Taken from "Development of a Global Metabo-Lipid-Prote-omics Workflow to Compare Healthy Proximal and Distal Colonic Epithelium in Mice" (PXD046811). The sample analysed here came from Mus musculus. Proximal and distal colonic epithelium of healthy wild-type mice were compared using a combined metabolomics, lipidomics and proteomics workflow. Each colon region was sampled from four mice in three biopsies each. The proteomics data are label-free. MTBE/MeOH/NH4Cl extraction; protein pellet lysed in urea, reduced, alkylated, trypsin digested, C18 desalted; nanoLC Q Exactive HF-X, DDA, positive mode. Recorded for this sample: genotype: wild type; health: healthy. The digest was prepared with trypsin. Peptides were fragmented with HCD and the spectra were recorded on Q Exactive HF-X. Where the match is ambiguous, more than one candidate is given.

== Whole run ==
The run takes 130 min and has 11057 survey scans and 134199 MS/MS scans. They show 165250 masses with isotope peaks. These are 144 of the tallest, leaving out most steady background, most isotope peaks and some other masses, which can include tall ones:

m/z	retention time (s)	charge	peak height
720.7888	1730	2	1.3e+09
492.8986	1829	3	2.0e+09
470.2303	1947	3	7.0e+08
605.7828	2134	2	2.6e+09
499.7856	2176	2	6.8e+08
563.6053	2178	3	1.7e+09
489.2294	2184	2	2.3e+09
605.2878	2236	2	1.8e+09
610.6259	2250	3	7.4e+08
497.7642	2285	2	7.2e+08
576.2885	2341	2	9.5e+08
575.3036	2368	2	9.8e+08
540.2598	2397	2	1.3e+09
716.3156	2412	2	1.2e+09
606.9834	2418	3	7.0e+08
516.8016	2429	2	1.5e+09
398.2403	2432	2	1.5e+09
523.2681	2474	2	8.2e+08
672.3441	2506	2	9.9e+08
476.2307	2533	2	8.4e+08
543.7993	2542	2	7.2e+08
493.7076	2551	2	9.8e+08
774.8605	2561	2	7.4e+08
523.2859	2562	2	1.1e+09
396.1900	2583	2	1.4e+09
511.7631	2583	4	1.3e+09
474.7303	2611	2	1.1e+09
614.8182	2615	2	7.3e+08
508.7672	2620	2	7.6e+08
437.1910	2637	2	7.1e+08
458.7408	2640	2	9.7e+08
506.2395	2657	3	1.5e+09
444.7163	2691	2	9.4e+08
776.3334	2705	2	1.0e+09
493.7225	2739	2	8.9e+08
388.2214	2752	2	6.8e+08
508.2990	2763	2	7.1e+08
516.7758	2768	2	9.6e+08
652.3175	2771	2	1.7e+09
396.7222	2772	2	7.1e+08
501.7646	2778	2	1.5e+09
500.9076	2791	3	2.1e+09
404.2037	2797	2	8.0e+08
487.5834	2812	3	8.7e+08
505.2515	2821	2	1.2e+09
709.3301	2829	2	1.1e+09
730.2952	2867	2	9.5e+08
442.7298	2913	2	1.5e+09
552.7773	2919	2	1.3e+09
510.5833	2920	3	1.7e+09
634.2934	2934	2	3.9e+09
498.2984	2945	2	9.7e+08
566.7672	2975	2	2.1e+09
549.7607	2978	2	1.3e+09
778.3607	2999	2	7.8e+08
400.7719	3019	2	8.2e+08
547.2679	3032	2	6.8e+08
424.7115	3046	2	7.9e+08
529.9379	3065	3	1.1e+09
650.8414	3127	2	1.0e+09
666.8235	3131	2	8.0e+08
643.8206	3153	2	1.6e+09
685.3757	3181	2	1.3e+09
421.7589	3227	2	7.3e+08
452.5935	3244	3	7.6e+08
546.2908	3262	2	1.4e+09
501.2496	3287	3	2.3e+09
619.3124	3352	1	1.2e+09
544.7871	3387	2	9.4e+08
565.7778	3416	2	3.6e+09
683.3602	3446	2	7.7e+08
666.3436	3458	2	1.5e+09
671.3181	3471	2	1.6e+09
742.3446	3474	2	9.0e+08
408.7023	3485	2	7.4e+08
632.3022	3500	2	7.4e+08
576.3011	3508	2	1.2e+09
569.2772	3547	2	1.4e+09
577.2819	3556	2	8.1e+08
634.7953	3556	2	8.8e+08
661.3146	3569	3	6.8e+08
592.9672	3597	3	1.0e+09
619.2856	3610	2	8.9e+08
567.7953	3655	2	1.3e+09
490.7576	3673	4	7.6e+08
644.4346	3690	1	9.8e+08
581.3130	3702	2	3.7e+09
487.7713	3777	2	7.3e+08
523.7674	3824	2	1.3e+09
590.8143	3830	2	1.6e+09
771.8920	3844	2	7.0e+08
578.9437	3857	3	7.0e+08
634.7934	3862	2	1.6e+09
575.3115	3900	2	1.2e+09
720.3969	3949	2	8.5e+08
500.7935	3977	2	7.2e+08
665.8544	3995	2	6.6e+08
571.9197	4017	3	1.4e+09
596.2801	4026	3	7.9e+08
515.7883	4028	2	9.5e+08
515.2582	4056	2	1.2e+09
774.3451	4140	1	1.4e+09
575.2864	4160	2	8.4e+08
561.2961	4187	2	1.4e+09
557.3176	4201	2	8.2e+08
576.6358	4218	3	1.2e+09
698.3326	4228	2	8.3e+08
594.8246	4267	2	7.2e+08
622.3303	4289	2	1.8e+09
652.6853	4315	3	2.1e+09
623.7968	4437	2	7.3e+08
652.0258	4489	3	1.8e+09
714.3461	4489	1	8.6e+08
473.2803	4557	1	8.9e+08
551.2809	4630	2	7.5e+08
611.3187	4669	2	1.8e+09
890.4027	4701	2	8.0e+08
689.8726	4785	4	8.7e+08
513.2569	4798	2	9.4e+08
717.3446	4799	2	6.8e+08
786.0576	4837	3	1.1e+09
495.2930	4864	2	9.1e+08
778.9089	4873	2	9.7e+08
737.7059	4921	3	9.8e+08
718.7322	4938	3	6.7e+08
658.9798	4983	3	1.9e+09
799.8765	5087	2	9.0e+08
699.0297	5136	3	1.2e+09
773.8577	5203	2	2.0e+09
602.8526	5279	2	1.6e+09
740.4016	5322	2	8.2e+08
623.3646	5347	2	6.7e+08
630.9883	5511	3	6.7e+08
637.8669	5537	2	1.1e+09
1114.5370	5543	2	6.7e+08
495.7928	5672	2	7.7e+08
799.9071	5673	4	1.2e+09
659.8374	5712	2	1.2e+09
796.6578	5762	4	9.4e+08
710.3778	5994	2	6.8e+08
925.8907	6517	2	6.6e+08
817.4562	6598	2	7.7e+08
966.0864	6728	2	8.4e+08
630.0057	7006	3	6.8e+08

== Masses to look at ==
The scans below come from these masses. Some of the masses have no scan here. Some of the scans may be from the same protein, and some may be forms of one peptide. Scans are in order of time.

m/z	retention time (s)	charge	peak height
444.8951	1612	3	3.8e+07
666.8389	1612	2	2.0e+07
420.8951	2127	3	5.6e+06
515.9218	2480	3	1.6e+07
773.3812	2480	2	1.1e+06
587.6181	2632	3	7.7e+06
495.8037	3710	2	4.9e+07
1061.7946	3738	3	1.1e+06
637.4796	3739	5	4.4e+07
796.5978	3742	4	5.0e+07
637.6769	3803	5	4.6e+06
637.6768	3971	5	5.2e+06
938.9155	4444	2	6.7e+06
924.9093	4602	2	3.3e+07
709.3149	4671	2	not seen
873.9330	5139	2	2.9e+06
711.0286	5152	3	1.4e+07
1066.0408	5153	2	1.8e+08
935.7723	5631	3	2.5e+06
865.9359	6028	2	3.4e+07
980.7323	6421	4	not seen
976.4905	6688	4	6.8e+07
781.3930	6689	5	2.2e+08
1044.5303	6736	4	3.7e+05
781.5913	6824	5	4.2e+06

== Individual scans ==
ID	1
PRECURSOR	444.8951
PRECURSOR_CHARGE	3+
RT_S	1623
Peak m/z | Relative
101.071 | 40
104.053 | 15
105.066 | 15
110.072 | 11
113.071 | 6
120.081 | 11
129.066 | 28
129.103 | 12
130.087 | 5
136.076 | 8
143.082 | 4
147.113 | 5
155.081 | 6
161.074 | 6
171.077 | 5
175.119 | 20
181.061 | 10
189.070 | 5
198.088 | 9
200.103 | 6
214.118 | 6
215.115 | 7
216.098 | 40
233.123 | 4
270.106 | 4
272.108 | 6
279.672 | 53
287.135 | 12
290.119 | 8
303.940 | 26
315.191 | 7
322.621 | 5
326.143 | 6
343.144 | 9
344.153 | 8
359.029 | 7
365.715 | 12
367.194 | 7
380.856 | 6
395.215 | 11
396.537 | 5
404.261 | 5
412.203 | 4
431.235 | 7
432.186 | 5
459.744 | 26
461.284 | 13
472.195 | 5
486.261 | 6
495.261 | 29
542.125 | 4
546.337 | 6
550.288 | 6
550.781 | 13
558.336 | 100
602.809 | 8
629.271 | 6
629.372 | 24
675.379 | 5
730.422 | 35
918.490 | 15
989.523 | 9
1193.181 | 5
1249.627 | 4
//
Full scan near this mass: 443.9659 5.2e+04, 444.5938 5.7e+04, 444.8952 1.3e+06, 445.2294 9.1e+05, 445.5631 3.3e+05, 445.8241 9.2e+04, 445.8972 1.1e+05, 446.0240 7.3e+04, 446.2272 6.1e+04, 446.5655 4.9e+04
Fragment annotation: 101.071 -> a2 | 104.053 -> imm M | 129.066 -> b2 | 155.081 -> int PG | 161.074 -> int GM-CO | 175.119 -> y1 | 189.070 -> int GM | 198.088 -> b3-H2O | 200.103 -> int QA | 216.098 -> b3 | 272.108 -> int GMT-H2O | 279.672 -> y5²⁺ | 287.135 -> int ASQ | 290.119 -> int GMT | 315.191 -> y6²⁺ | 326.143 -> b4-H2O | 365.715 -> y7²⁺ | 404.261 -> y3 | 431.235 -> y8²⁺ | 459.744 -> y9²⁺ | 461.284 -> y4 | 486.261 -> y10-H2O²⁺ | 495.261 -> y10²⁺ | 550.288 -> y11-H2O²⁺ | 550.781 -> y11-NH3²⁺ | 558.336 -> y5 | 602.809 -> y12²⁺ | 629.372 -> y6 | 730.422 -> y7 | 918.490 -> y9 | 989.523 -> y10
Ranked matches:
#1 GASQAGMTAPGTKR	secure
From: Calponin-1 (Cnn1, Q08091)

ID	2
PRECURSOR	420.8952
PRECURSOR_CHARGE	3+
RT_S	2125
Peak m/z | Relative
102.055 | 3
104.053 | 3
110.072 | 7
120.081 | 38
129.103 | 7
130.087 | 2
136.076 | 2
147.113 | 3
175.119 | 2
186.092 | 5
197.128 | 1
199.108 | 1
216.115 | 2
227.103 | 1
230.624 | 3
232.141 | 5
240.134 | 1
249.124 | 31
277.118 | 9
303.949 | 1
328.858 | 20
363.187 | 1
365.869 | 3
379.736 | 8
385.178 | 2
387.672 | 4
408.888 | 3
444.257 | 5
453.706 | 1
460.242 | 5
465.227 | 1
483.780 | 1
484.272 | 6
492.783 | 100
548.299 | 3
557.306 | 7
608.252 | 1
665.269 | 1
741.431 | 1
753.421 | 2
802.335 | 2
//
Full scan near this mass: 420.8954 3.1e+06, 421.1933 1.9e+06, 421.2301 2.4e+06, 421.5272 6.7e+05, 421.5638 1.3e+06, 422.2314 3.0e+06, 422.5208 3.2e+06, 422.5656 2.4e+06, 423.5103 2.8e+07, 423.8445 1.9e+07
Fragment annotation: 102.055 -> imm E | 120.081 -> imm F | 175.119 -> y1 | 199.108 -> int EP-CO | 227.103 -> int EP | 232.141 -> y2 | 249.124 -> a2 | 277.118 -> b2 | 328.858 -> y8³⁺ | 379.736 -> y6²⁺ | 444.257 -> y7²⁺ | 483.780 -> y8-H2O²⁺ | 484.272 -> y8-NH3²⁺ | 492.783 -> y8²⁺ | 548.299 -> y9-H2O²⁺ | 557.306 -> y9²⁺ | 741.431 -> y6-NH3 | 753.421 -> int PEKLRE
Ranked matches:
#1 FEPEKLREGR	secure
From: Calponin-1 (Cnn1, Q08091)

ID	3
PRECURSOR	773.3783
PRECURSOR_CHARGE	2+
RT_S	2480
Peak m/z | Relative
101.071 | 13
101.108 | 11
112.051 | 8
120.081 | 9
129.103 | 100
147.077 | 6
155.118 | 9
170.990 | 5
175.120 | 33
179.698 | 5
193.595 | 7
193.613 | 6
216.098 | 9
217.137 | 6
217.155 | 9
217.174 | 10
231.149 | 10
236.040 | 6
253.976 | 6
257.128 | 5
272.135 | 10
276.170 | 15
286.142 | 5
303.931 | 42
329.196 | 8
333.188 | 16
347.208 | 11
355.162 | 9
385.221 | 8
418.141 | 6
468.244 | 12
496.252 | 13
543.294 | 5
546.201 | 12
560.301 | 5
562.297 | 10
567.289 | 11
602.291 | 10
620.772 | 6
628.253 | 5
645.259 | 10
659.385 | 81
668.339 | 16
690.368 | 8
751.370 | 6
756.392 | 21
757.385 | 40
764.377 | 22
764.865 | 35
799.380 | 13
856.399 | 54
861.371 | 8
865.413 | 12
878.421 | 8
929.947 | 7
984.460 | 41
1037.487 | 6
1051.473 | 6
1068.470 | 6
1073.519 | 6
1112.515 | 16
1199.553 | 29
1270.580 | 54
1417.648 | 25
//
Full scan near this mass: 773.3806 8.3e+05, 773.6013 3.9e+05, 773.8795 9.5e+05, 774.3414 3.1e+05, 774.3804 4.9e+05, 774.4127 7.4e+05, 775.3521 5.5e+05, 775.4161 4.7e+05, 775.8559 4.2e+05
Fragment annotation: 101.071 -> imm Q | 101.108 -> a1 | 120.081 -> imm F | 175.120 -> y1 | 216.098 -> int SQ | 276.170 -> b2 | 329.196 -> b3-H2O | 333.188 -> y3 | 347.208 -> b3 | 496.252 -> y4 | 562.297 -> b5 | 567.289 -> y5 | 668.339 -> y6 | 690.368 -> b6 | 764.377 -> parent-H2O²⁺ | 764.865 -> parent-NH3²⁺ | 799.380 -> y7 | 856.399 -> y8 | 878.421 -> b8 | 984.460 -> y9 | 1112.515 -> y10 | 1199.553 -> y11 | 1270.580 -> b12 | 1417.648 -> y13
Ranked matches:
#1 KFASQQGMTAYGTR	secure
From: Calponin-1 (Cnn1, Q08091)

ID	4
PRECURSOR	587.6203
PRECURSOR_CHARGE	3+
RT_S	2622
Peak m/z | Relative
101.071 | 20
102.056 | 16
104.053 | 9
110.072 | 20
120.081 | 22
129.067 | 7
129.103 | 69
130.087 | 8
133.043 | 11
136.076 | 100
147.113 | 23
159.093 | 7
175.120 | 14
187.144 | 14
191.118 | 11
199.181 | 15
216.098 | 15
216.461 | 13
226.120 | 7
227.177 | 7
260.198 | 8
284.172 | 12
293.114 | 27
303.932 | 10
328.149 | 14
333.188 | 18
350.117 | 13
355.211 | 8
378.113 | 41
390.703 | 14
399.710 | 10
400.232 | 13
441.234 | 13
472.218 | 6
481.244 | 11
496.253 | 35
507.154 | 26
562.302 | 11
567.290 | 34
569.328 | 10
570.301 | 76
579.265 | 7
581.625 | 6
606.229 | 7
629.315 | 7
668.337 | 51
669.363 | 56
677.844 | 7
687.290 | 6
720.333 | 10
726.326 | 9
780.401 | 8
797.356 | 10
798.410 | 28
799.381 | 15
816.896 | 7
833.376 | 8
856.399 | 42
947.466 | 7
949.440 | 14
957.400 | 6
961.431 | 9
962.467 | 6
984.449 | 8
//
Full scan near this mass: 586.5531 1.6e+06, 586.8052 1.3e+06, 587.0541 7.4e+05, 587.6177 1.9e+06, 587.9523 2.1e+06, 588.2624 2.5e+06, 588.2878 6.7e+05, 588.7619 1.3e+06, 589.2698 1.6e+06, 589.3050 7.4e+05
Compared with scan 3, this peptide measures about 215.10 Da heavier. The peaks in common include that scan's y1, y3, y4, y5, y6, y7 and y8. Moved by the same mass: scan 3's b3 to 562.302 (b5 here).
Fragment annotation: 101.071 -> imm Q | 104.053 -> imm M | 120.081 -> imm F | 136.076 -> imm Y | 175.120 -> y1 | 216.098 -> b2 | 333.188 -> y3 | 496.253 -> y4 | 562.302 -> b5 | 567.290 -> y5 | 668.337 -> y6 | 799.381 -> y7 | 856.399 -> y8 | 962.467 -> b9
Ranked matches:
#1 TNKFASQQGMTAYGTR	secure
From: Calponin-1 (Cnn1, Q08091)

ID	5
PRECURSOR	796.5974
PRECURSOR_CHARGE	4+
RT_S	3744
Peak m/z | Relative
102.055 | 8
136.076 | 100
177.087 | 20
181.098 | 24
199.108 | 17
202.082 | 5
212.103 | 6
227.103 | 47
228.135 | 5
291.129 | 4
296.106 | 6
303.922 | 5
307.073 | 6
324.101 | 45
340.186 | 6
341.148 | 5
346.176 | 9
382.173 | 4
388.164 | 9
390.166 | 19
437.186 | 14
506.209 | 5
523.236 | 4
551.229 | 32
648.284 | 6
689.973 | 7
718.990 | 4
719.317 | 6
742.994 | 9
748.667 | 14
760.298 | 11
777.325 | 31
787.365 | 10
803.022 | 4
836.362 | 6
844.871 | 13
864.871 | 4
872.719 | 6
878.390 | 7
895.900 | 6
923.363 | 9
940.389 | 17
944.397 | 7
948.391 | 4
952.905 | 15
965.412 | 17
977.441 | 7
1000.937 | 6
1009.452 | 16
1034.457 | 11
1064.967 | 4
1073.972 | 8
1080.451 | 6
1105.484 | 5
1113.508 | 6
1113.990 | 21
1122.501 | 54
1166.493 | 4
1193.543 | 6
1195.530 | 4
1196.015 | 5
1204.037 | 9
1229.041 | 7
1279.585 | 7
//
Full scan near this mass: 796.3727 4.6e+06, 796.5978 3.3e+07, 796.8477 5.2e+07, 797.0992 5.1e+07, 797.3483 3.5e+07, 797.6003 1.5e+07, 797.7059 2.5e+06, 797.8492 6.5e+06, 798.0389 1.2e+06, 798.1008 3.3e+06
Fragment annotation: 102.055 -> imm E | 136.076 -> imm Y | 177.087 -> y2 | 181.098 -> int PT-H2O | 199.108 -> int PT | 202.082 -> int NS | 212.103 -> int NP | 227.103 -> int PE | 228.135 -> int LN | 291.129 -> y3 | 296.106 -> a2 | 324.101 -> b2 | 340.186 -> int PEL | 341.148 -> int NPE | 388.164 -> int C[+57.0215]LN | 390.166 -> int PEY | 437.186 -> b3 | 523.236 -> a4 | 551.229 -> b4 | 648.284 -> b5 | 748.667 -> y19³⁺ | 760.298 -> b6-NH3 | 777.325 -> b6 | 803.022 -> y20³⁺ | 836.362 -> y14-NH3²⁺ | 844.871 -> y14²⁺ | 878.390 -> y22³⁺ | 923.363 -> b7-NH3 | 940.389 -> b7 | 944.397 -> y16-NH3²⁺ | 948.391 -> y8-NH3 | 952.905 -> y16²⁺ | 965.412 -> y8 | 1000.937 -> y17-NH3²⁺ | 1009.452 -> y17²⁺ | 1064.967 -> y18-H2O²⁺ | 1073.972 -> y18²⁺ | 1113.990 -> y19-NH3²⁺ | 1122.501 -> y19²⁺ | 1166.493 -> b9 | 1204.037 -> y20²⁺
Ranked matches:
#1 YC[+57.0215]LNPEYPELSEPTHNHHPHNYYNSA	secure
From: Calponin-1 (Cnn1, Q08091)

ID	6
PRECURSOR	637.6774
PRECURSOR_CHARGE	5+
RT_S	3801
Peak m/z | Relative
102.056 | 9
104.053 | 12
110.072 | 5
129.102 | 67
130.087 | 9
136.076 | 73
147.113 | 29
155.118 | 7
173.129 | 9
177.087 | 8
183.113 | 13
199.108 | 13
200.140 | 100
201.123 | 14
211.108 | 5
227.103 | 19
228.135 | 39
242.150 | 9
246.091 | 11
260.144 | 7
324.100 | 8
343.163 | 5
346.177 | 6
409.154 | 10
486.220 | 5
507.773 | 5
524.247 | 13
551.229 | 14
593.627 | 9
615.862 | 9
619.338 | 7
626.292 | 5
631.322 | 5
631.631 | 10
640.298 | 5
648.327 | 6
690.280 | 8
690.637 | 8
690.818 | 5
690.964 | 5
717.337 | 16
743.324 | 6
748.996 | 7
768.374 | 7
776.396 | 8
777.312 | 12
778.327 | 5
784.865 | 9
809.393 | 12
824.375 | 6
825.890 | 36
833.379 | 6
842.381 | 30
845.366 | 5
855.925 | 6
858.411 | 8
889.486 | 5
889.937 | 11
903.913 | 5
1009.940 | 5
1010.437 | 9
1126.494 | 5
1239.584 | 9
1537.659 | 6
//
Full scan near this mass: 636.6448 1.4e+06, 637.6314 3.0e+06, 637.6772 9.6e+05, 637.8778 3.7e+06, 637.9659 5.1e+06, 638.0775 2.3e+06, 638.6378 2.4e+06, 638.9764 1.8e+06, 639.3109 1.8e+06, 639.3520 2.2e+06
Fragment annotation: 102.056 -> imm E | 110.072 -> imm H | 136.076 -> imm Y | 177.087 -> y2 | 324.100 -> b2 | 551.229 -> b4 | 748.996 -> y19³⁺ | 845.366 -> y14²⁺ | 1009.940 -> y17²⁺ | 1010.437 -> y17²⁺ iso1
Ranked matches:
#1 YC[+57.0215]LNPEYPELSEPTHNHHPHNYYN[+0.9840]SA	outside chance
#2 YC[+57.0215]LNPEYPELSEPTHNHHPHN[+0.9840]YYNSA	outside chance
#3 YC[+57.0215]LNPEYPELSEPTHN[+0.9840]HHPHNYYNSA	outside chance
From: Calponin-1 (Cnn1, Q08091), if the peptide is right

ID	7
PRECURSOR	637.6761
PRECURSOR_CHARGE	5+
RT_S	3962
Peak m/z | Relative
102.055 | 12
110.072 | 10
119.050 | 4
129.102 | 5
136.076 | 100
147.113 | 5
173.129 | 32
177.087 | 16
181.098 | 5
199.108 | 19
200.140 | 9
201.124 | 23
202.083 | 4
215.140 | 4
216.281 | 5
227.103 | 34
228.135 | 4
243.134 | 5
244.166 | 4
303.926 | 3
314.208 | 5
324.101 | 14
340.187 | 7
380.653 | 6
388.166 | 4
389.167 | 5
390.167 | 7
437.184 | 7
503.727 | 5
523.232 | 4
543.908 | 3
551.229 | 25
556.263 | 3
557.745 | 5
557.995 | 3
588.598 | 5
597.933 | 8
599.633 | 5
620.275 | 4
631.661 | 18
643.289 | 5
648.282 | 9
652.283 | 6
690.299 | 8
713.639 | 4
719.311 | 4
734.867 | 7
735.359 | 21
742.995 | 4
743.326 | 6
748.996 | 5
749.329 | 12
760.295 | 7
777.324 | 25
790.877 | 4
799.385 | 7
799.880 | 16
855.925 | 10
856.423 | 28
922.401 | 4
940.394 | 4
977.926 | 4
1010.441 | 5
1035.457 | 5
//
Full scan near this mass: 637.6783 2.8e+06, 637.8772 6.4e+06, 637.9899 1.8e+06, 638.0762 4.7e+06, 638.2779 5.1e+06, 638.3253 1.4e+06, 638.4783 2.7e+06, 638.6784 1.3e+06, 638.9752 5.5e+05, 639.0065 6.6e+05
Fragment annotation: 102.055 -> imm E | 110.072 -> imm H | 136.076 -> imm Y | 177.087 -> y2 | 324.101 -> b2 | 340.187 -> int PEL | 388.166 -> int C[+57.0215]LN | 390.167 -> int PEY | 437.184 -> b3 | 523.232 -> a4 | 551.229 -> b4 | 556.263 -> int PELSE | 620.275 -> y10²⁺ | 648.282 -> b5 | 748.996 -> y19³⁺ | 749.329 -> a6 | 760.295 -> b6-NH3 | 777.324 -> b6 | 940.394 -> b7
Ranked matches:
#1 YC[+57.0215]LNPEYPELSEPTHN[+0.9840]HHPHNYYNSA	outside chance
#2 YC[+57.0215]LNPEYPELSEPTHNHHPHNYYN[+0.9840]SA	outside chance
#3 YC[+57.0215]LNPEYPELSEPTHNHHPHN[+0.9840]YYNSA	outside chance
#4 YC[+57.0215]LNPEYPELSEPTHNHHPHNYYNSA picked at isotope +1	outside chance
From: Calponin-1 (Cnn1, Q08091), if the peptide is right

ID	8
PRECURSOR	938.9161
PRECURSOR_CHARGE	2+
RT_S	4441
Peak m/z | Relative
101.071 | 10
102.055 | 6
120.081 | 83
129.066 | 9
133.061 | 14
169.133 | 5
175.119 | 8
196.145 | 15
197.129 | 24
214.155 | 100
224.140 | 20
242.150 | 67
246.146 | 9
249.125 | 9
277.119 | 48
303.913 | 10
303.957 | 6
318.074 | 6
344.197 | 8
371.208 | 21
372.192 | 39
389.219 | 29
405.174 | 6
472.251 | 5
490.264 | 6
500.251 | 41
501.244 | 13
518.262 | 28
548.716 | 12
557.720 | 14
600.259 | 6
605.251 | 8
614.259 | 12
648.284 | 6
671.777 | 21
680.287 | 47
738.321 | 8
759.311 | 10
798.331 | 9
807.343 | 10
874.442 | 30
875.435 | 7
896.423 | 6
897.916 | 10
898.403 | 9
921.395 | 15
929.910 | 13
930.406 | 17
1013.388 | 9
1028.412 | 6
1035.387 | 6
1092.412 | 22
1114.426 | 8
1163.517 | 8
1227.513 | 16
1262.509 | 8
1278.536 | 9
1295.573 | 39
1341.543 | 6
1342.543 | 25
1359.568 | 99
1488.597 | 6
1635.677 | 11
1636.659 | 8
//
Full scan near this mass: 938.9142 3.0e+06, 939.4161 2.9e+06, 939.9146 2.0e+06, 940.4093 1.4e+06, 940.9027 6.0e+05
Fragment annotation: 101.071 -> a1 | 102.055 -> imm E | 120.081 -> imm F | 133.061 -> y1 | 214.155 -> a2 | 224.140 -> b2-H2O | 242.150 -> b2 | 246.146 -> y2 | 249.125 -> int FE-CO | 277.119 -> int FE | 371.208 -> b3-H2O | 372.192 -> b3-NH3 | 389.219 -> b3 | 490.264 -> a4 | 500.251 -> b4-H2O | 518.262 -> b4 | 648.284 -> y12-CH4SO²⁺ | 671.777 -> y12-NH3²⁺ | 680.287 -> y12²⁺ | 759.311 -> y6 | 807.343 -> b14-H2O²⁺ | 929.910 -> parent-H2O²⁺ | 930.406 -> parent-NH3²⁺ | 1028.412 -> y9-CH4SO | 1035.387 -> y8 | 1092.412 -> y9 | 1262.509 -> y11 | 1295.573 -> y12-CH4SO | 1341.543 -> y12-H2O | 1342.543 -> y12-NH3 | 1359.568 -> y12 | 1488.597 -> y13 | 1635.677 -> y14
Ranked matches:
#1 QIFEPGLGM[+15.9949]EHC[+57.0215]DTLN	secure
From: Calponin-1 (Cnn1, Q08091)

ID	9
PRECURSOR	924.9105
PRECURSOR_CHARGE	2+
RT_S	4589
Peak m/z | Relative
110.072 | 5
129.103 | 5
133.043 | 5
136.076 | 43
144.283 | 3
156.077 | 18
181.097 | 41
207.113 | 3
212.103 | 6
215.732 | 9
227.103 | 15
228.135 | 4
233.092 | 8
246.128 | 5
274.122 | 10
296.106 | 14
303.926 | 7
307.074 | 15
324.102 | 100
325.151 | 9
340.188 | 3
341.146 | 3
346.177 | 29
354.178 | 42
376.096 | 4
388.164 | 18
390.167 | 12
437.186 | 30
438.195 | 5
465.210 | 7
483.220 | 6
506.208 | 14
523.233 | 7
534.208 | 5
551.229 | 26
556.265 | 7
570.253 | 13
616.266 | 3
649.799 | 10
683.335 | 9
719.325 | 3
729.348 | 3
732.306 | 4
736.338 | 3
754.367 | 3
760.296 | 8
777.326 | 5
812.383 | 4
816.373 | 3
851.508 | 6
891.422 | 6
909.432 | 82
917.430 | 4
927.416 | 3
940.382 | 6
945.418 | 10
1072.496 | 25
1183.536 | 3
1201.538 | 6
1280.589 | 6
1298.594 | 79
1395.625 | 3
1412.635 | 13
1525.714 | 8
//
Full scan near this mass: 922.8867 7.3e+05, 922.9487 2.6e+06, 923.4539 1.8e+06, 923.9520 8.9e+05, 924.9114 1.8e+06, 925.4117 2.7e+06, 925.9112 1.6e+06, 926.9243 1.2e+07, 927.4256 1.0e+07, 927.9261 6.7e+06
Compared with scan 5, this peptide measures about 1334.55 Da lighter. Shared peaks include that scan's b2, b3, b4, b6 and b7.
Fragment annotation: 110.072 -> imm H | 133.043 -> imm C(cam) | 136.076 -> imm Y | 156.077 -> y1 | 212.103 -> int NP | 227.103 -> int PE | 228.135 -> int LN | 246.128 -> int C[+57.0215]L-CO | 274.122 -> int C[+57.0215]L | 296.106 -> a2 | 324.102 -> b2 | 340.188 -> int PEL | 341.146 -> int NPE | 354.178 -> y3 | 388.164 -> int C[+57.0215]LN | 390.167 -> int PEY | 437.186 -> b3 | 465.210 -> y4-H2O | 483.220 -> y4 | 523.233 -> a4 | 534.208 -> b4-NH3 | 551.229 -> b4 | 556.265 -> int PELSE | 570.253 -> y5 | 616.266 -> int PEYPE | 649.799 -> y11²⁺ | 683.335 -> y6 | 729.348 -> int PEYPEL | 760.296 -> b6-NH3 | 777.326 -> b6 | 812.383 -> y7 | 891.422 -> y8-H2O | 909.432 -> y8 | 940.382 -> b7 | 1072.496 -> y9 | 1183.536 -> y10-H2O | 1201.538 -> y10 | 1280.589 -> y11-H2O | 1298.594 -> y11 | 1412.635 -> y12 | 1525.714 -> y13
Ranked matches:
#1 YC[+57.0215]LNPEYPELSEPTH	secure
From: Calponin-1 (Cnn1, Q08091)

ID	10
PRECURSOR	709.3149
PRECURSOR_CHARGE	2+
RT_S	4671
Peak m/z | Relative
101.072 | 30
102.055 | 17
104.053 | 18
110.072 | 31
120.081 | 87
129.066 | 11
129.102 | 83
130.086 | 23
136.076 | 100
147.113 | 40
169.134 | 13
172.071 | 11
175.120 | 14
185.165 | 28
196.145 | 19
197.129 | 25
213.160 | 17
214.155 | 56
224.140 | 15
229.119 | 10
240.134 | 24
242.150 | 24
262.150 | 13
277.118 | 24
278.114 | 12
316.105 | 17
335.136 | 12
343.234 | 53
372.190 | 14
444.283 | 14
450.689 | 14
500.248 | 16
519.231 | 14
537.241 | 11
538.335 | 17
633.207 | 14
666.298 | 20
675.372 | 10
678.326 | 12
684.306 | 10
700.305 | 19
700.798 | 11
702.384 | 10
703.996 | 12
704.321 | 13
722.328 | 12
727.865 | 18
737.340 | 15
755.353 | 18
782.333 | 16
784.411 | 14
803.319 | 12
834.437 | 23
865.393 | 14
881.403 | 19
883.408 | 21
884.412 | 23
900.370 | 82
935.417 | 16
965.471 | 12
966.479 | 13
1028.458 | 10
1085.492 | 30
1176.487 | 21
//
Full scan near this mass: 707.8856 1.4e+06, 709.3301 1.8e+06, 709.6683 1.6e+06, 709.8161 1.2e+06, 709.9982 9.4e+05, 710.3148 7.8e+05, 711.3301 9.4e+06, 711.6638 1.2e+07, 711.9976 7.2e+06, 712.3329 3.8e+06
Relative to scan 8, this peptide measures about 459.20 Da lighter. Recurring here: scan 8's b2. Shifted by that mass, divided by the ion's charge: that scan's y9 to 633.207 (y5 here), y11 to 803.319 (y7 here), y12 to 900.370 (y8 here), y12²⁺ to 450.689 (y8²⁺ here), y14 to 1176.487 (y10 here).
Fragment annotation: 101.072 -> a1 | 102.055 -> imm E | 104.053 -> imm M | 110.072 -> imm H | 120.081 -> imm F | 214.155 -> a2 | 224.140 -> b2-H2O | 242.150 -> b2 | 316.105 -> y2 | 372.190 -> b3-NH3 | 450.689 -> y8²⁺ | 500.248 -> b4-H2O | 633.207 -> y5 | 700.305 -> parent-H2O²⁺ | 700.798 -> parent-NH3²⁺ | 803.319 -> y7 | 900.370 -> y8 | 1085.492 -> b10-NH3 | 1176.487 -> y10
Ranked matches:
#1 QIFEPGLGMEHC[+57.0215]	favoured
From: Calponin-1 (Cnn1, Q08091), if the peptide is right

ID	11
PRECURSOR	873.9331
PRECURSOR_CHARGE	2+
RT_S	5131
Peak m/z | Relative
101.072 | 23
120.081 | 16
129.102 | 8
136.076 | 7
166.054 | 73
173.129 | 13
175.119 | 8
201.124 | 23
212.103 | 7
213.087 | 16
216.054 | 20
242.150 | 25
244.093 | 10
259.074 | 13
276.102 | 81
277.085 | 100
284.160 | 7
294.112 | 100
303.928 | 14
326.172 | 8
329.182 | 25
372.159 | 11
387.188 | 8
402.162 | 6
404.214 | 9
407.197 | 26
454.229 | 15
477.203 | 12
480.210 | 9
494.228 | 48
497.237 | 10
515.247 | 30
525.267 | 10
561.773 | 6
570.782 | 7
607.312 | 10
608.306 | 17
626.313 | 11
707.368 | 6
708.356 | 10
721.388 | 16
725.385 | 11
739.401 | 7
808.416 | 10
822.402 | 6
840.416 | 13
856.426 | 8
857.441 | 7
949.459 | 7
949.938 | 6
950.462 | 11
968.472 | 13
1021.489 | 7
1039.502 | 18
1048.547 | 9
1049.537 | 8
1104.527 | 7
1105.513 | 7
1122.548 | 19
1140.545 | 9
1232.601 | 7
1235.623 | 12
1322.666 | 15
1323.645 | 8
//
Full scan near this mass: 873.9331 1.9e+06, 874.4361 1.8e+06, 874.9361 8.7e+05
Fragment annotation: 101.072 -> imm Q | 166.054 -> y1 | 173.129 -> int IS-CO | 201.124 -> int IS | 242.150 -> int LQ | 244.093 -> int DQ | 276.102 -> y2-H2O | 277.085 -> y2-NH3 | 294.112 -> y2 | 326.172 -> int PLD | 329.182 -> int SLQ | 387.188 -> b4 | 402.162 -> int GTDQ | 407.197 -> y3 | 454.229 -> int DQPL | 477.203 -> y4-NH3 | 494.228 -> y4 | 497.237 -> b5-H2O | 515.247 -> b5 | 525.267 -> int PLDQA | 607.312 -> y5 | 626.313 -> int PLDQAT | 707.368 -> b7-H2O | 708.356 -> y6 | 725.385 -> b7 | 822.402 -> b8-H2O | 840.416 -> b8 | 950.462 -> b9-H2O | 968.472 -> b9 | 1021.489 -> b10-H2O | 1039.502 -> b10 | 1122.548 -> b11-H2O | 1140.545 -> b11 | 1235.623 -> b12-H2O | 1322.666 -> b13-H2O | 1323.645 -> b13-NH3
Ranked matches:
#1 LGTDQPLDQATISLQM[+15.9949]	secure
From: Calponin-1 (Cnn1, Q08091)

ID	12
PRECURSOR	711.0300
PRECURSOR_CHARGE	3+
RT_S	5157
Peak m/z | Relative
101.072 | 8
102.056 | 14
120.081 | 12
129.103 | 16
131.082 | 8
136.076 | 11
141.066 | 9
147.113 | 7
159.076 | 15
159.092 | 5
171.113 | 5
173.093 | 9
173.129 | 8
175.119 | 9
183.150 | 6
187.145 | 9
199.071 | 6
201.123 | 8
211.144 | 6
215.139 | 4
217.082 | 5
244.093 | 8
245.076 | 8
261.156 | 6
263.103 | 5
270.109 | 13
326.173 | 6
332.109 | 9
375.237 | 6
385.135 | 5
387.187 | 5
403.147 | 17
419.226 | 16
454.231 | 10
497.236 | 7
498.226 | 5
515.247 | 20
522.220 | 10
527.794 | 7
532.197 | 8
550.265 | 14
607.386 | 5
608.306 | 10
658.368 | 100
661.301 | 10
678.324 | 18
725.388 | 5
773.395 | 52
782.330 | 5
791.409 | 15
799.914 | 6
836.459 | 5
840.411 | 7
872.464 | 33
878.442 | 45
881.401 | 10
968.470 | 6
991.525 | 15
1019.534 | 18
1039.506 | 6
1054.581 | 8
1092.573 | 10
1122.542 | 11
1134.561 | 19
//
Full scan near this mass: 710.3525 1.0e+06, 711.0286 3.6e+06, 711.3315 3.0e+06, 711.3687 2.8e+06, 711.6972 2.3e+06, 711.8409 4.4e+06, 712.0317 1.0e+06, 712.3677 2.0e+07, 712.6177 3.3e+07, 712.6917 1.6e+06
Relative to scan 11, the neutral mass is about 384.22 Da heavier. Shared peaks include that scan's b4, b5, b7, b8, b9 and b10. Moved by the same mass: scan 11's y1 to 550.265 (y5 here), y2 to 678.324 (y6 here), y3 to 791.409 (y7 here), y4 to 878.442 (y8 here), y5 to 991.525 (y9 here).
Fragment annotation: 101.072 -> imm Q | 129.103 -> y1-H2O | 131.082 -> y2²⁺ | 147.113 -> y1 | 171.113 -> b2 | 173.093 -> y3-NH3²⁺ | 261.156 -> y2 | 326.173 -> int PLD | 387.187 -> b4 | 419.226 -> y4 | 454.231 -> int DQPL | 497.236 -> b5-H2O | 515.247 -> b5 | 550.265 -> y5 | 661.301 -> y6-NH3 | 678.324 -> y6 | 725.388 -> b7 | 773.395 -> y7-H2O | 791.409 -> y7 | 799.914 -> y15-H2O²⁺ | 840.411 -> b8 | 878.442 -> y8 | 968.470 -> b9 | 991.525 -> y9 | 1039.506 -> b10 | 1092.573 -> y10 | 1122.542 -> b11-H2O
Ranked matches:
#1 LGTDQPLDQATISLQMGTNK	secure
From: Calponin-1 (Cnn1, Q08091)
Another precursor seems to contribute: ASEDFVDPWTVR [z=2] - 159.076 -> b2 | 175.119 -> y1 | 375.237 -> y3 | 403.147 -> b4 | 658.368 -> y5 | 872.464 -> y7 | 1019.534 -> y8 | 1134.561 -> y9

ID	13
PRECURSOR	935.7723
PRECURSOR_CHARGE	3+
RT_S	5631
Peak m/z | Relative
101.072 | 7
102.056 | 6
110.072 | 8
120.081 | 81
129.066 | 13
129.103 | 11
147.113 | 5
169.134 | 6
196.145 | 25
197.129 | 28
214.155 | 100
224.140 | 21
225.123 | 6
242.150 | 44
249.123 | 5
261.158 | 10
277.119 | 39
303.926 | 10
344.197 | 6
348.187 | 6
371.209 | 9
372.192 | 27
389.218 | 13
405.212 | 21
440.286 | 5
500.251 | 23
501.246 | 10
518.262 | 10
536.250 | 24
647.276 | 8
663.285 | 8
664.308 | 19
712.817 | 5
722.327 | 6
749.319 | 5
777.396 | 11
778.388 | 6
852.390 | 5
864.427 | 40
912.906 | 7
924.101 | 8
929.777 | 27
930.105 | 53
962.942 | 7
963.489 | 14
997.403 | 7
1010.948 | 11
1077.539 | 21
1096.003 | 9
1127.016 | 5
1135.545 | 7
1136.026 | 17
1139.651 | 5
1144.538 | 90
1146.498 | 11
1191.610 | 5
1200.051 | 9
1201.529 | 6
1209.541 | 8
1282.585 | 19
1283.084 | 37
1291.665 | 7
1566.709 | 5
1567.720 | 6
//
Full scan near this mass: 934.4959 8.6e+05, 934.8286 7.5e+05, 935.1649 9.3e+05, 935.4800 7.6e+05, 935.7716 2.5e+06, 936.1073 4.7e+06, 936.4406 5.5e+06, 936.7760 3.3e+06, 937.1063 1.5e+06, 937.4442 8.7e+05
Compared with scan 8, the neutral mass is about 928.48 Da heavier. Recurring here: scan 8's b2, b3 and b4. Moved by the same mass, divided by the ion's charge: that scan's y12²⁺ to 1144.538 (y21²⁺ here).
Fragment annotation: 101.072 -> a1 | 102.056 -> imm E | 110.072 -> imm H | 120.081 -> imm F | 129.103 -> y1-H2O | 147.113 -> y1 | 214.155 -> a2 | 224.140 -> b2-H2O | 225.123 -> b2-NH3 | 242.150 -> b2 | 249.123 -> int FE-CO | 261.158 -> y2 | 277.119 -> int FE | 348.187 -> y3 | 371.209 -> b3-H2O | 372.192 -> b3-NH3 | 389.218 -> b3 | 405.212 -> y4 | 500.251 -> b4-H2O | 518.262 -> b4 | 536.250 -> y5 | 647.276 -> y6-NH3 | 664.308 -> y6 | 749.319 -> b13-NH3²⁺ | 777.396 -> y7 | 852.390 -> y15²⁺ | 864.427 -> y8 | 912.906 -> b16-H2O²⁺ | 929.777 -> parent-H2O³⁺ | 930.105 -> parent-NH3³⁺ | 962.942 -> b17-NH3²⁺ | 963.489 -> y9 | 1010.948 -> y18²⁺ | 1077.539 -> y10 | 1096.003 -> y20²⁺ | 1127.016 -> b20-NH3²⁺ | 1135.545 -> b20²⁺ | 1136.026 -> y21-NH3²⁺ | 1144.538 -> y21²⁺ | 1200.051 -> y22-H2O²⁺ | 1282.585 -> y23²⁺ | 1283.084 -> y23²⁺ iso1 | 1291.665 -> y12 | 1566.709 -> y14 | 1567.720 -> y14 iso1
Ranked matches:
#1 QIFEPGLGMEHC[+57.0215]DTLNVSLQMGSNK	secure
From: Calponin-1 (Cnn1, Q08091)

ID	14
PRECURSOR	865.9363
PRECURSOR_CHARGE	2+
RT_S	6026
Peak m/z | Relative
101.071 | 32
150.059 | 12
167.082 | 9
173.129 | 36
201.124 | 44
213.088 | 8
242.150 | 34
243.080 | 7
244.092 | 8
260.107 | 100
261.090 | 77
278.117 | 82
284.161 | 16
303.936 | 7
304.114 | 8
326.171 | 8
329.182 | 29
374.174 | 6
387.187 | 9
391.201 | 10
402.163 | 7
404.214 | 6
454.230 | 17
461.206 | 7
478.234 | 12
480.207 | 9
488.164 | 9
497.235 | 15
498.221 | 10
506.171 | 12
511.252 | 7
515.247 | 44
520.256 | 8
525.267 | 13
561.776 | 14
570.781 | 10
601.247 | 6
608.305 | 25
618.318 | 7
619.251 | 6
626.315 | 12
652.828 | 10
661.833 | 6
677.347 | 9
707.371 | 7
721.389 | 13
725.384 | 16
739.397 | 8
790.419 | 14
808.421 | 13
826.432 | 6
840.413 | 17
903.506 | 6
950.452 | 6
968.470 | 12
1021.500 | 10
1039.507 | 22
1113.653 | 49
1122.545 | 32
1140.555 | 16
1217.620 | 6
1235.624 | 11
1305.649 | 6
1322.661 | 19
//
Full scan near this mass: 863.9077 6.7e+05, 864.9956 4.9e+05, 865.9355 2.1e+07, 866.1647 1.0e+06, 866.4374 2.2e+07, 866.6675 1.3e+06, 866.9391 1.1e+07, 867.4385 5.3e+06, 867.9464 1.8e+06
Against scan 11, the neutral mass is about 15.99 Da lighter. Shared peaks include scan 11's b4, b5, b7, b8, b9, b10 and b11. Shifted by that mass: scan 11's y1 to 150.059, y2 to 278.117, y3 to 391.201, y4 to 478.234.
Fragment annotation: 101.071 -> imm Q | 150.059 -> y1 | 173.129 -> int IS-CO | 201.124 -> int IS | 242.150 -> int LQ | 244.092 -> int DQ | 260.107 -> y2-H2O | 261.090 -> y2-NH3 | 278.117 -> y2 | 326.171 -> int PLD | 329.182 -> int SLQ | 374.174 -> y3-NH3 | 387.187 -> b4 | 391.201 -> y3 | 402.163 -> int GTDQ | 454.230 -> int DQPL | 461.206 -> y4-NH3 | 478.234 -> y4 | 497.235 -> b5-H2O | 498.221 -> b5-NH3 | 515.247 -> b5 | 525.267 -> int PLDQA | 626.315 -> int PLDQAT | 707.371 -> b7-H2O | 725.384 -> b7 | 840.413 -> b8 | 950.452 -> b9-H2O | 968.470 -> b9 | 1021.500 -> b10-H2O | 1039.507 -> b10 | 1122.545 -> b11-H2O | 1140.555 -> b11 | 1235.624 -> b12-H2O | 1322.661 -> b13-H2O
Ranked matches:
#1 LGTDQPLDQATISLQM	secure
From: Calponin-1 (Cnn1, Q08091)

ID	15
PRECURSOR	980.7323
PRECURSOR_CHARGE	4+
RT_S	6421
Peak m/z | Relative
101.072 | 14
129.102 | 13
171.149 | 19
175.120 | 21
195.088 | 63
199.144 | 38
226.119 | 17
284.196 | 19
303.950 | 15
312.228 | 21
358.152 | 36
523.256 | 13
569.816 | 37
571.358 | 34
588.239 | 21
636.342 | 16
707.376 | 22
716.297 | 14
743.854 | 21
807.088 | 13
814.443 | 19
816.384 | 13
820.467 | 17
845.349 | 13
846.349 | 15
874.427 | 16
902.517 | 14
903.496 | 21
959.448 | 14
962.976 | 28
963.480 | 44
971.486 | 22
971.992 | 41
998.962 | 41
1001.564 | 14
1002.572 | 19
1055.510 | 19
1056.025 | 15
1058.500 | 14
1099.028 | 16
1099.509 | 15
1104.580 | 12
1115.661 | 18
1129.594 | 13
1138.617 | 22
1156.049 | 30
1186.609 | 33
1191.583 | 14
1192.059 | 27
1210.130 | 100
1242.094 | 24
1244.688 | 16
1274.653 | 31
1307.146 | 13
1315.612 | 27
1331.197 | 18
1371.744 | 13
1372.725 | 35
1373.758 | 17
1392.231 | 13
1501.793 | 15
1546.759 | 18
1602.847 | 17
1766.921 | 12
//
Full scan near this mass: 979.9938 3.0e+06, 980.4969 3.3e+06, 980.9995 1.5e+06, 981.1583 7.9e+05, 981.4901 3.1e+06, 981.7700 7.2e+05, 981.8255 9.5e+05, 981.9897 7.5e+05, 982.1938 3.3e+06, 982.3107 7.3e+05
Fragment annotation: 101.072 -> imm Q | 129.102 -> y1-H2O | 523.256 -> y5 | 636.342 -> y6 | 707.376 -> y7 | 743.854 -> b13²⁺ | 820.467 -> y8 | 1186.609 -> b10
Ranked matches:
#1 YGVKPHDIFEANDLFENTN[+0.9840]HTQVQSTLLALASM[+15.9949]AK	outside chance
#2 YGVKPHDIFEANDLFEN[+0.9840]TNHTQVQSTLLALASM[+15.9949]AK	outside chance
#3 YGVKPHDIFEAN[+0.9840]DLFENTNHTQVQSTLLALASM[+15.9949]AK	outside chance
#4 YGVKPHDIFEANDLFENTNHTQVQSTLLALASM[+15.9949]AK picked at isotope +1	outside chance
From: Calponin-1 (Cnn1, Q08091), if the peptide is right

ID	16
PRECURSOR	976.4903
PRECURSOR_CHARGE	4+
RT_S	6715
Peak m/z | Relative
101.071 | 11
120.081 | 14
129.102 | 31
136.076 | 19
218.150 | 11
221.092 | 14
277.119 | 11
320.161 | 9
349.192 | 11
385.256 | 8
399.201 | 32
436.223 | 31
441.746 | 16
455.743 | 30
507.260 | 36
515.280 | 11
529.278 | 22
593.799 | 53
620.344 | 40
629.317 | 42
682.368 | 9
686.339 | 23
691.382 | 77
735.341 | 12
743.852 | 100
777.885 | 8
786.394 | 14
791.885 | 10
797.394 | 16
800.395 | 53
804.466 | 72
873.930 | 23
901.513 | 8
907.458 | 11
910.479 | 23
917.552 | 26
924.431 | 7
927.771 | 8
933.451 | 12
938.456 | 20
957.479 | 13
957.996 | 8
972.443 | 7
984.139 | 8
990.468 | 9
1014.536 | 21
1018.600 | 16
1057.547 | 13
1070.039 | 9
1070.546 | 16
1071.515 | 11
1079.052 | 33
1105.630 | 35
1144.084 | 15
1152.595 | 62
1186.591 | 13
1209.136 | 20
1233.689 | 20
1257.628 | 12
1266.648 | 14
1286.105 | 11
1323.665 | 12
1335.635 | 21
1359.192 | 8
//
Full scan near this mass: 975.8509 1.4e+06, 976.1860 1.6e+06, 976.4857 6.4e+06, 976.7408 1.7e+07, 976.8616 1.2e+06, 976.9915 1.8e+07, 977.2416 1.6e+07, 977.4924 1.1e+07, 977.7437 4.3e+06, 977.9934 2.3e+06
Fragment annotation: 101.071 -> imm Q | 120.081 -> imm F | 129.102 -> y1-H2O | 136.076 -> imm Y | 218.150 -> y2 | 221.092 -> b2 | 277.119 -> int FE | 320.161 -> b3 | 349.192 -> y3 | 399.201 -> b7²⁺ | 436.223 -> y4 | 455.743 -> b8²⁺ | 507.260 -> y5 | 529.278 -> b9²⁺ | 593.799 -> b10²⁺ | 620.344 -> y6 | 629.317 -> b11²⁺ | 682.368 -> b6 | 686.339 -> b12²⁺ | 691.382 -> y7 | 735.341 -> b13-NH3²⁺ | 743.852 -> b13²⁺ | 791.885 -> b14-NH3²⁺ | 797.394 -> b7 | 800.395 -> b14²⁺ | 804.466 -> y8 | 873.930 -> b15²⁺ | 910.479 -> b8 | 917.552 -> y9 | 933.451 -> b24³⁺ | 938.456 -> b16²⁺ | 1014.536 -> y19²⁺ | 1018.600 -> y10 | 1057.547 -> b9 | 1070.039 -> y20-H2O²⁺ | 1070.546 -> y20-NH3²⁺ | 1079.052 -> y20²⁺ | 1105.630 -> y11 | 1144.084 -> y21-NH3²⁺ | 1152.595 -> y21²⁺ | 1186.591 -> b10 | 1209.136 -> y22²⁺ | 1233.689 -> y12 | 1257.628 -> b11 | 1266.648 -> y23²⁺ | 1286.105 -> b22²⁺ | 1323.665 -> y24²⁺ | 1335.635 -> b23²⁺ | 1359.192 -> y25²⁺
Ranked matches:
#1 YGVKPHDIFEANDLFENTNHTQVQSTLLALASMAK	secure
From: Calponin-1 (Cnn1, Q08091)

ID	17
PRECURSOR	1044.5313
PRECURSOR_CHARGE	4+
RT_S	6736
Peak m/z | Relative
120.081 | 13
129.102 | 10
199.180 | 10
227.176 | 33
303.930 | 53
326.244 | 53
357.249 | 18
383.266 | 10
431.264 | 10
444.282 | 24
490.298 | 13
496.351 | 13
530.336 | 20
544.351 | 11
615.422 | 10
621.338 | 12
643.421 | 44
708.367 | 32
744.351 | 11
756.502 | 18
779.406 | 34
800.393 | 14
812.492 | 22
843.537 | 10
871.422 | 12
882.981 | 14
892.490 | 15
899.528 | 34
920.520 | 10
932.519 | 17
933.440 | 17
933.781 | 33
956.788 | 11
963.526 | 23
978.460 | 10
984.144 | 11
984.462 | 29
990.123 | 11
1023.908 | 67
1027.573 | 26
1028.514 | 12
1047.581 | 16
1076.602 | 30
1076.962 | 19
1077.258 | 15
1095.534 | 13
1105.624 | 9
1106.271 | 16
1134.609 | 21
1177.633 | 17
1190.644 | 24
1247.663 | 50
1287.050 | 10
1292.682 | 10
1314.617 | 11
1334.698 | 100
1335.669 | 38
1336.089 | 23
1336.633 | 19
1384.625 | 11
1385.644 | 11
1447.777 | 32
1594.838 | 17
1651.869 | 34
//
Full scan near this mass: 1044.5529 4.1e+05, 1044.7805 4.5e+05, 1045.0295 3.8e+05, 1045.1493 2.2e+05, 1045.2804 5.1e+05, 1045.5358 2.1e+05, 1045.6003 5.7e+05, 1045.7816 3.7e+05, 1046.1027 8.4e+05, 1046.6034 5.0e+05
Fragment annotation: 120.081 -> imm F | 129.102 -> y1-H2O | 490.298 -> y4 | 621.338 -> y5 | 708.367 -> y6 | 779.406 -> y7 | 800.393 -> b14²⁺ | 892.490 -> y8 | 933.440 -> b24³⁺ | 933.781 -> b24³⁺ iso1 | 963.526 -> y9 | 1076.602 -> y10
Ranked matches:
#1 YGVKPHDIFEANDLFENTNHTQVQSTLLALASMAK[+43.0058]TK	outside chance
From: Calponin-1 (Cnn1, Q08091), if the peptide is right

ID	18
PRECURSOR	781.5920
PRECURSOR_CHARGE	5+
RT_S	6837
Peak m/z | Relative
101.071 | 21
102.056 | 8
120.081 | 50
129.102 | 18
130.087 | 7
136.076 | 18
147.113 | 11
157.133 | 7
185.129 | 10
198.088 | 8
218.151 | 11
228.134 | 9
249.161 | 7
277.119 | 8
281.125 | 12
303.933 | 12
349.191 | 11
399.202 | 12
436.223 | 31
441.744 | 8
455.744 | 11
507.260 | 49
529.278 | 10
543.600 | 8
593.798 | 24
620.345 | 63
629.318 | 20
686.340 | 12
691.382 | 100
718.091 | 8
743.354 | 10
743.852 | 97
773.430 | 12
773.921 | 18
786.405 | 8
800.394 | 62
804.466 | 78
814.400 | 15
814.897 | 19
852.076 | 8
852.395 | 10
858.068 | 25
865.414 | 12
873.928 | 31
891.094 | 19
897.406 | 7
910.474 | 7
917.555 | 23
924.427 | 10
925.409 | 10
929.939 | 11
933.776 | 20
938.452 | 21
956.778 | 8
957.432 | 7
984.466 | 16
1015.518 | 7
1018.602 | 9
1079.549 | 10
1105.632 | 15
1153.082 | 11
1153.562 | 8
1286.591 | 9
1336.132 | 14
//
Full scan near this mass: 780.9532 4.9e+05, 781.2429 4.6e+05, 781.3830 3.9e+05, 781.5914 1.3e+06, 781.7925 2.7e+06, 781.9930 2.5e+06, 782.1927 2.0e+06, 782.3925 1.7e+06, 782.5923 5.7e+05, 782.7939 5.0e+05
Against scan 16, this peptide measures about 0.99 Da heavier. Recurring here: that scan's y4, y5, y6, y7, y8, y9, y10 and y11. Moved by the same mass, divided by the ion's charge: scan 16's b22²⁺ to 1286.591, b23²⁺ to 1336.132, b24³⁺ to 933.776, y20²⁺ to 1079.549, y21²⁺ to 1153.082.
Fragment annotation: 101.071 -> imm Q | 102.056 -> imm E | 120.081 -> imm F | 129.102 -> y1-H2O | 130.087 -> y1-NH3 | 136.076 -> imm Y | 147.113 -> y1 | 157.133 -> int LA-CO | 185.129 -> int LA | 218.151 -> y2 | 228.134 -> int QV | 277.119 -> int FE | 349.191 -> y3 | 399.202 -> b7²⁺ | 436.223 -> y4 | 455.744 -> b8²⁺ | 507.260 -> y5 | 529.278 -> b9²⁺ | 593.798 -> b10²⁺ | 620.345 -> y6 | 629.318 -> b11²⁺ | 686.340 -> b12²⁺ | 691.382 -> y7 | 743.852 -> b13²⁺ | 800.394 -> b14²⁺ | 804.466 -> y8 | 858.068 -> b22³⁺ | 865.414 -> b15-NH3²⁺ | 873.928 -> b15²⁺ | 891.094 -> b23³⁺ | 910.474 -> b8 | 917.555 -> y9 | 929.939 -> b16-NH3²⁺ | 933.776 -> b24³⁺ | 938.452 -> b16²⁺ | 1018.602 -> y10 | 1079.549 -> y20²⁺ | 1105.632 -> y11 | 1153.082 -> y21²⁺ | 1286.591 -> b22²⁺ | 1336.132 -> b23²⁺
Ranked matches:
#1 YGVKPHDIFEANDLFENTN[+0.9840]HTQVQSTLLALASMAK	uncertain
#2 YGVKPHDIFEANDLFEN[+0.9840]TNHTQVQSTLLALASMAK	outside chance
#3 YGVKPHDIFEANDLFENTNHTQ[+0.9840]VQSTLLALASMAK	outside chance
From: Calponin-1 (Cnn1, Q08091)

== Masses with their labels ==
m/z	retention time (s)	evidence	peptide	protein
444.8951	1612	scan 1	GASQAGMTAPGTKR	Cnn1
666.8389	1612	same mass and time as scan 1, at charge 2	GASQAGMTAPGTKR	Cnn1
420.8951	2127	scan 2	FEPEKLREGR	Cnn1
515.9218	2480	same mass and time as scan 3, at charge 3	KFASQQGMTAYGTR	Cnn1
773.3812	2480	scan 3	KFASQQGMTAYGTR	Cnn1
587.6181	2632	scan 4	TNKFASQQGMTAYGTR	Cnn1
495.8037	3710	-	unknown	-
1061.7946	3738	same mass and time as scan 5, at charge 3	YC[+57.0215]LNPEYPELSEPTHNHHPHNYYNSA	Cnn1
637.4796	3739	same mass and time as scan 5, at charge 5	YC[+57.0215]LNPEYPELSEPTHNHHPHNYYNSA	Cnn1
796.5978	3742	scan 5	YC[+57.0215]LNPEYPELSEPTHNHHPHNYYNSA	Cnn1
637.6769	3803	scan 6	YC[+57.0215]LNPEYPELSEPTHNHHPHNYYN[+0.9840]SA (only a guess)	Cnn1, if the peptide is right
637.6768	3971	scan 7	YC[+57.0215]LNPEYPELSEPTHN[+0.9840]HHPHNYYNSA (only a guess)	Cnn1, if the peptide is right
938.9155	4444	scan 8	QIFEPGLGM[+15.9949]EHC[+57.0215]DTLN	Cnn1
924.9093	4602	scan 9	YC[+57.0215]LNPEYPELSEPTH	Cnn1
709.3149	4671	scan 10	QIFEPGLGMEHC[+57.0215] (uncertain)	Cnn1, if the peptide is right
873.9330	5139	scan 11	LGTDQPLDQATISLQM[+15.9949]	Cnn1
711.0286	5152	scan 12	LGTDQPLDQATISLQMGTNK	Cnn1
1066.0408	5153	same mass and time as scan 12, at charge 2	LGTDQPLDQATISLQMGTNK	Cnn1
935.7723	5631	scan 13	QIFEPGLGMEHC[+57.0215]DTLNVSLQMGSNK	Cnn1
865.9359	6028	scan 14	LGTDQPLDQATISLQM	Cnn1
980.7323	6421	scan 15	YGVKPHDIFEANDLFENTN[+0.9840]HTQVQSTLLALASM[+15.9949]AK (only a guess)	Cnn1, if the peptide is right
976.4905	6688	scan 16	YGVKPHDIFEANDLFENTNHTQVQSTLLALASMAK	Cnn1
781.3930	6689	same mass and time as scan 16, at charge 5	YGVKPHDIFEANDLFENTNHTQVQSTLLALASMAK	Cnn1
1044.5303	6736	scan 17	YGVKPHDIFEANDLFENTNHTQVQSTLLALASMAK[+43.0058]TK (only a guess)	Cnn1, if the peptide is right
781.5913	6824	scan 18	YGVKPHDIFEANDLFENTN[+0.9840]HTQVQSTLLALASMAK (site uncertain)	Cnn1

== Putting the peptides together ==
- Scans 1, 2, 3, 4, 5, 8, 9, 11, 12, 13, 14, 16 and 18: 11 peptides of Calponin-1 (Cnn1, Q08091). These scans cover residues 98-132, 152-161, 170-185, 193-251 and 272-297 of its 297 residues. Scans 6, 7, 10, 15 and 17 may belong here too.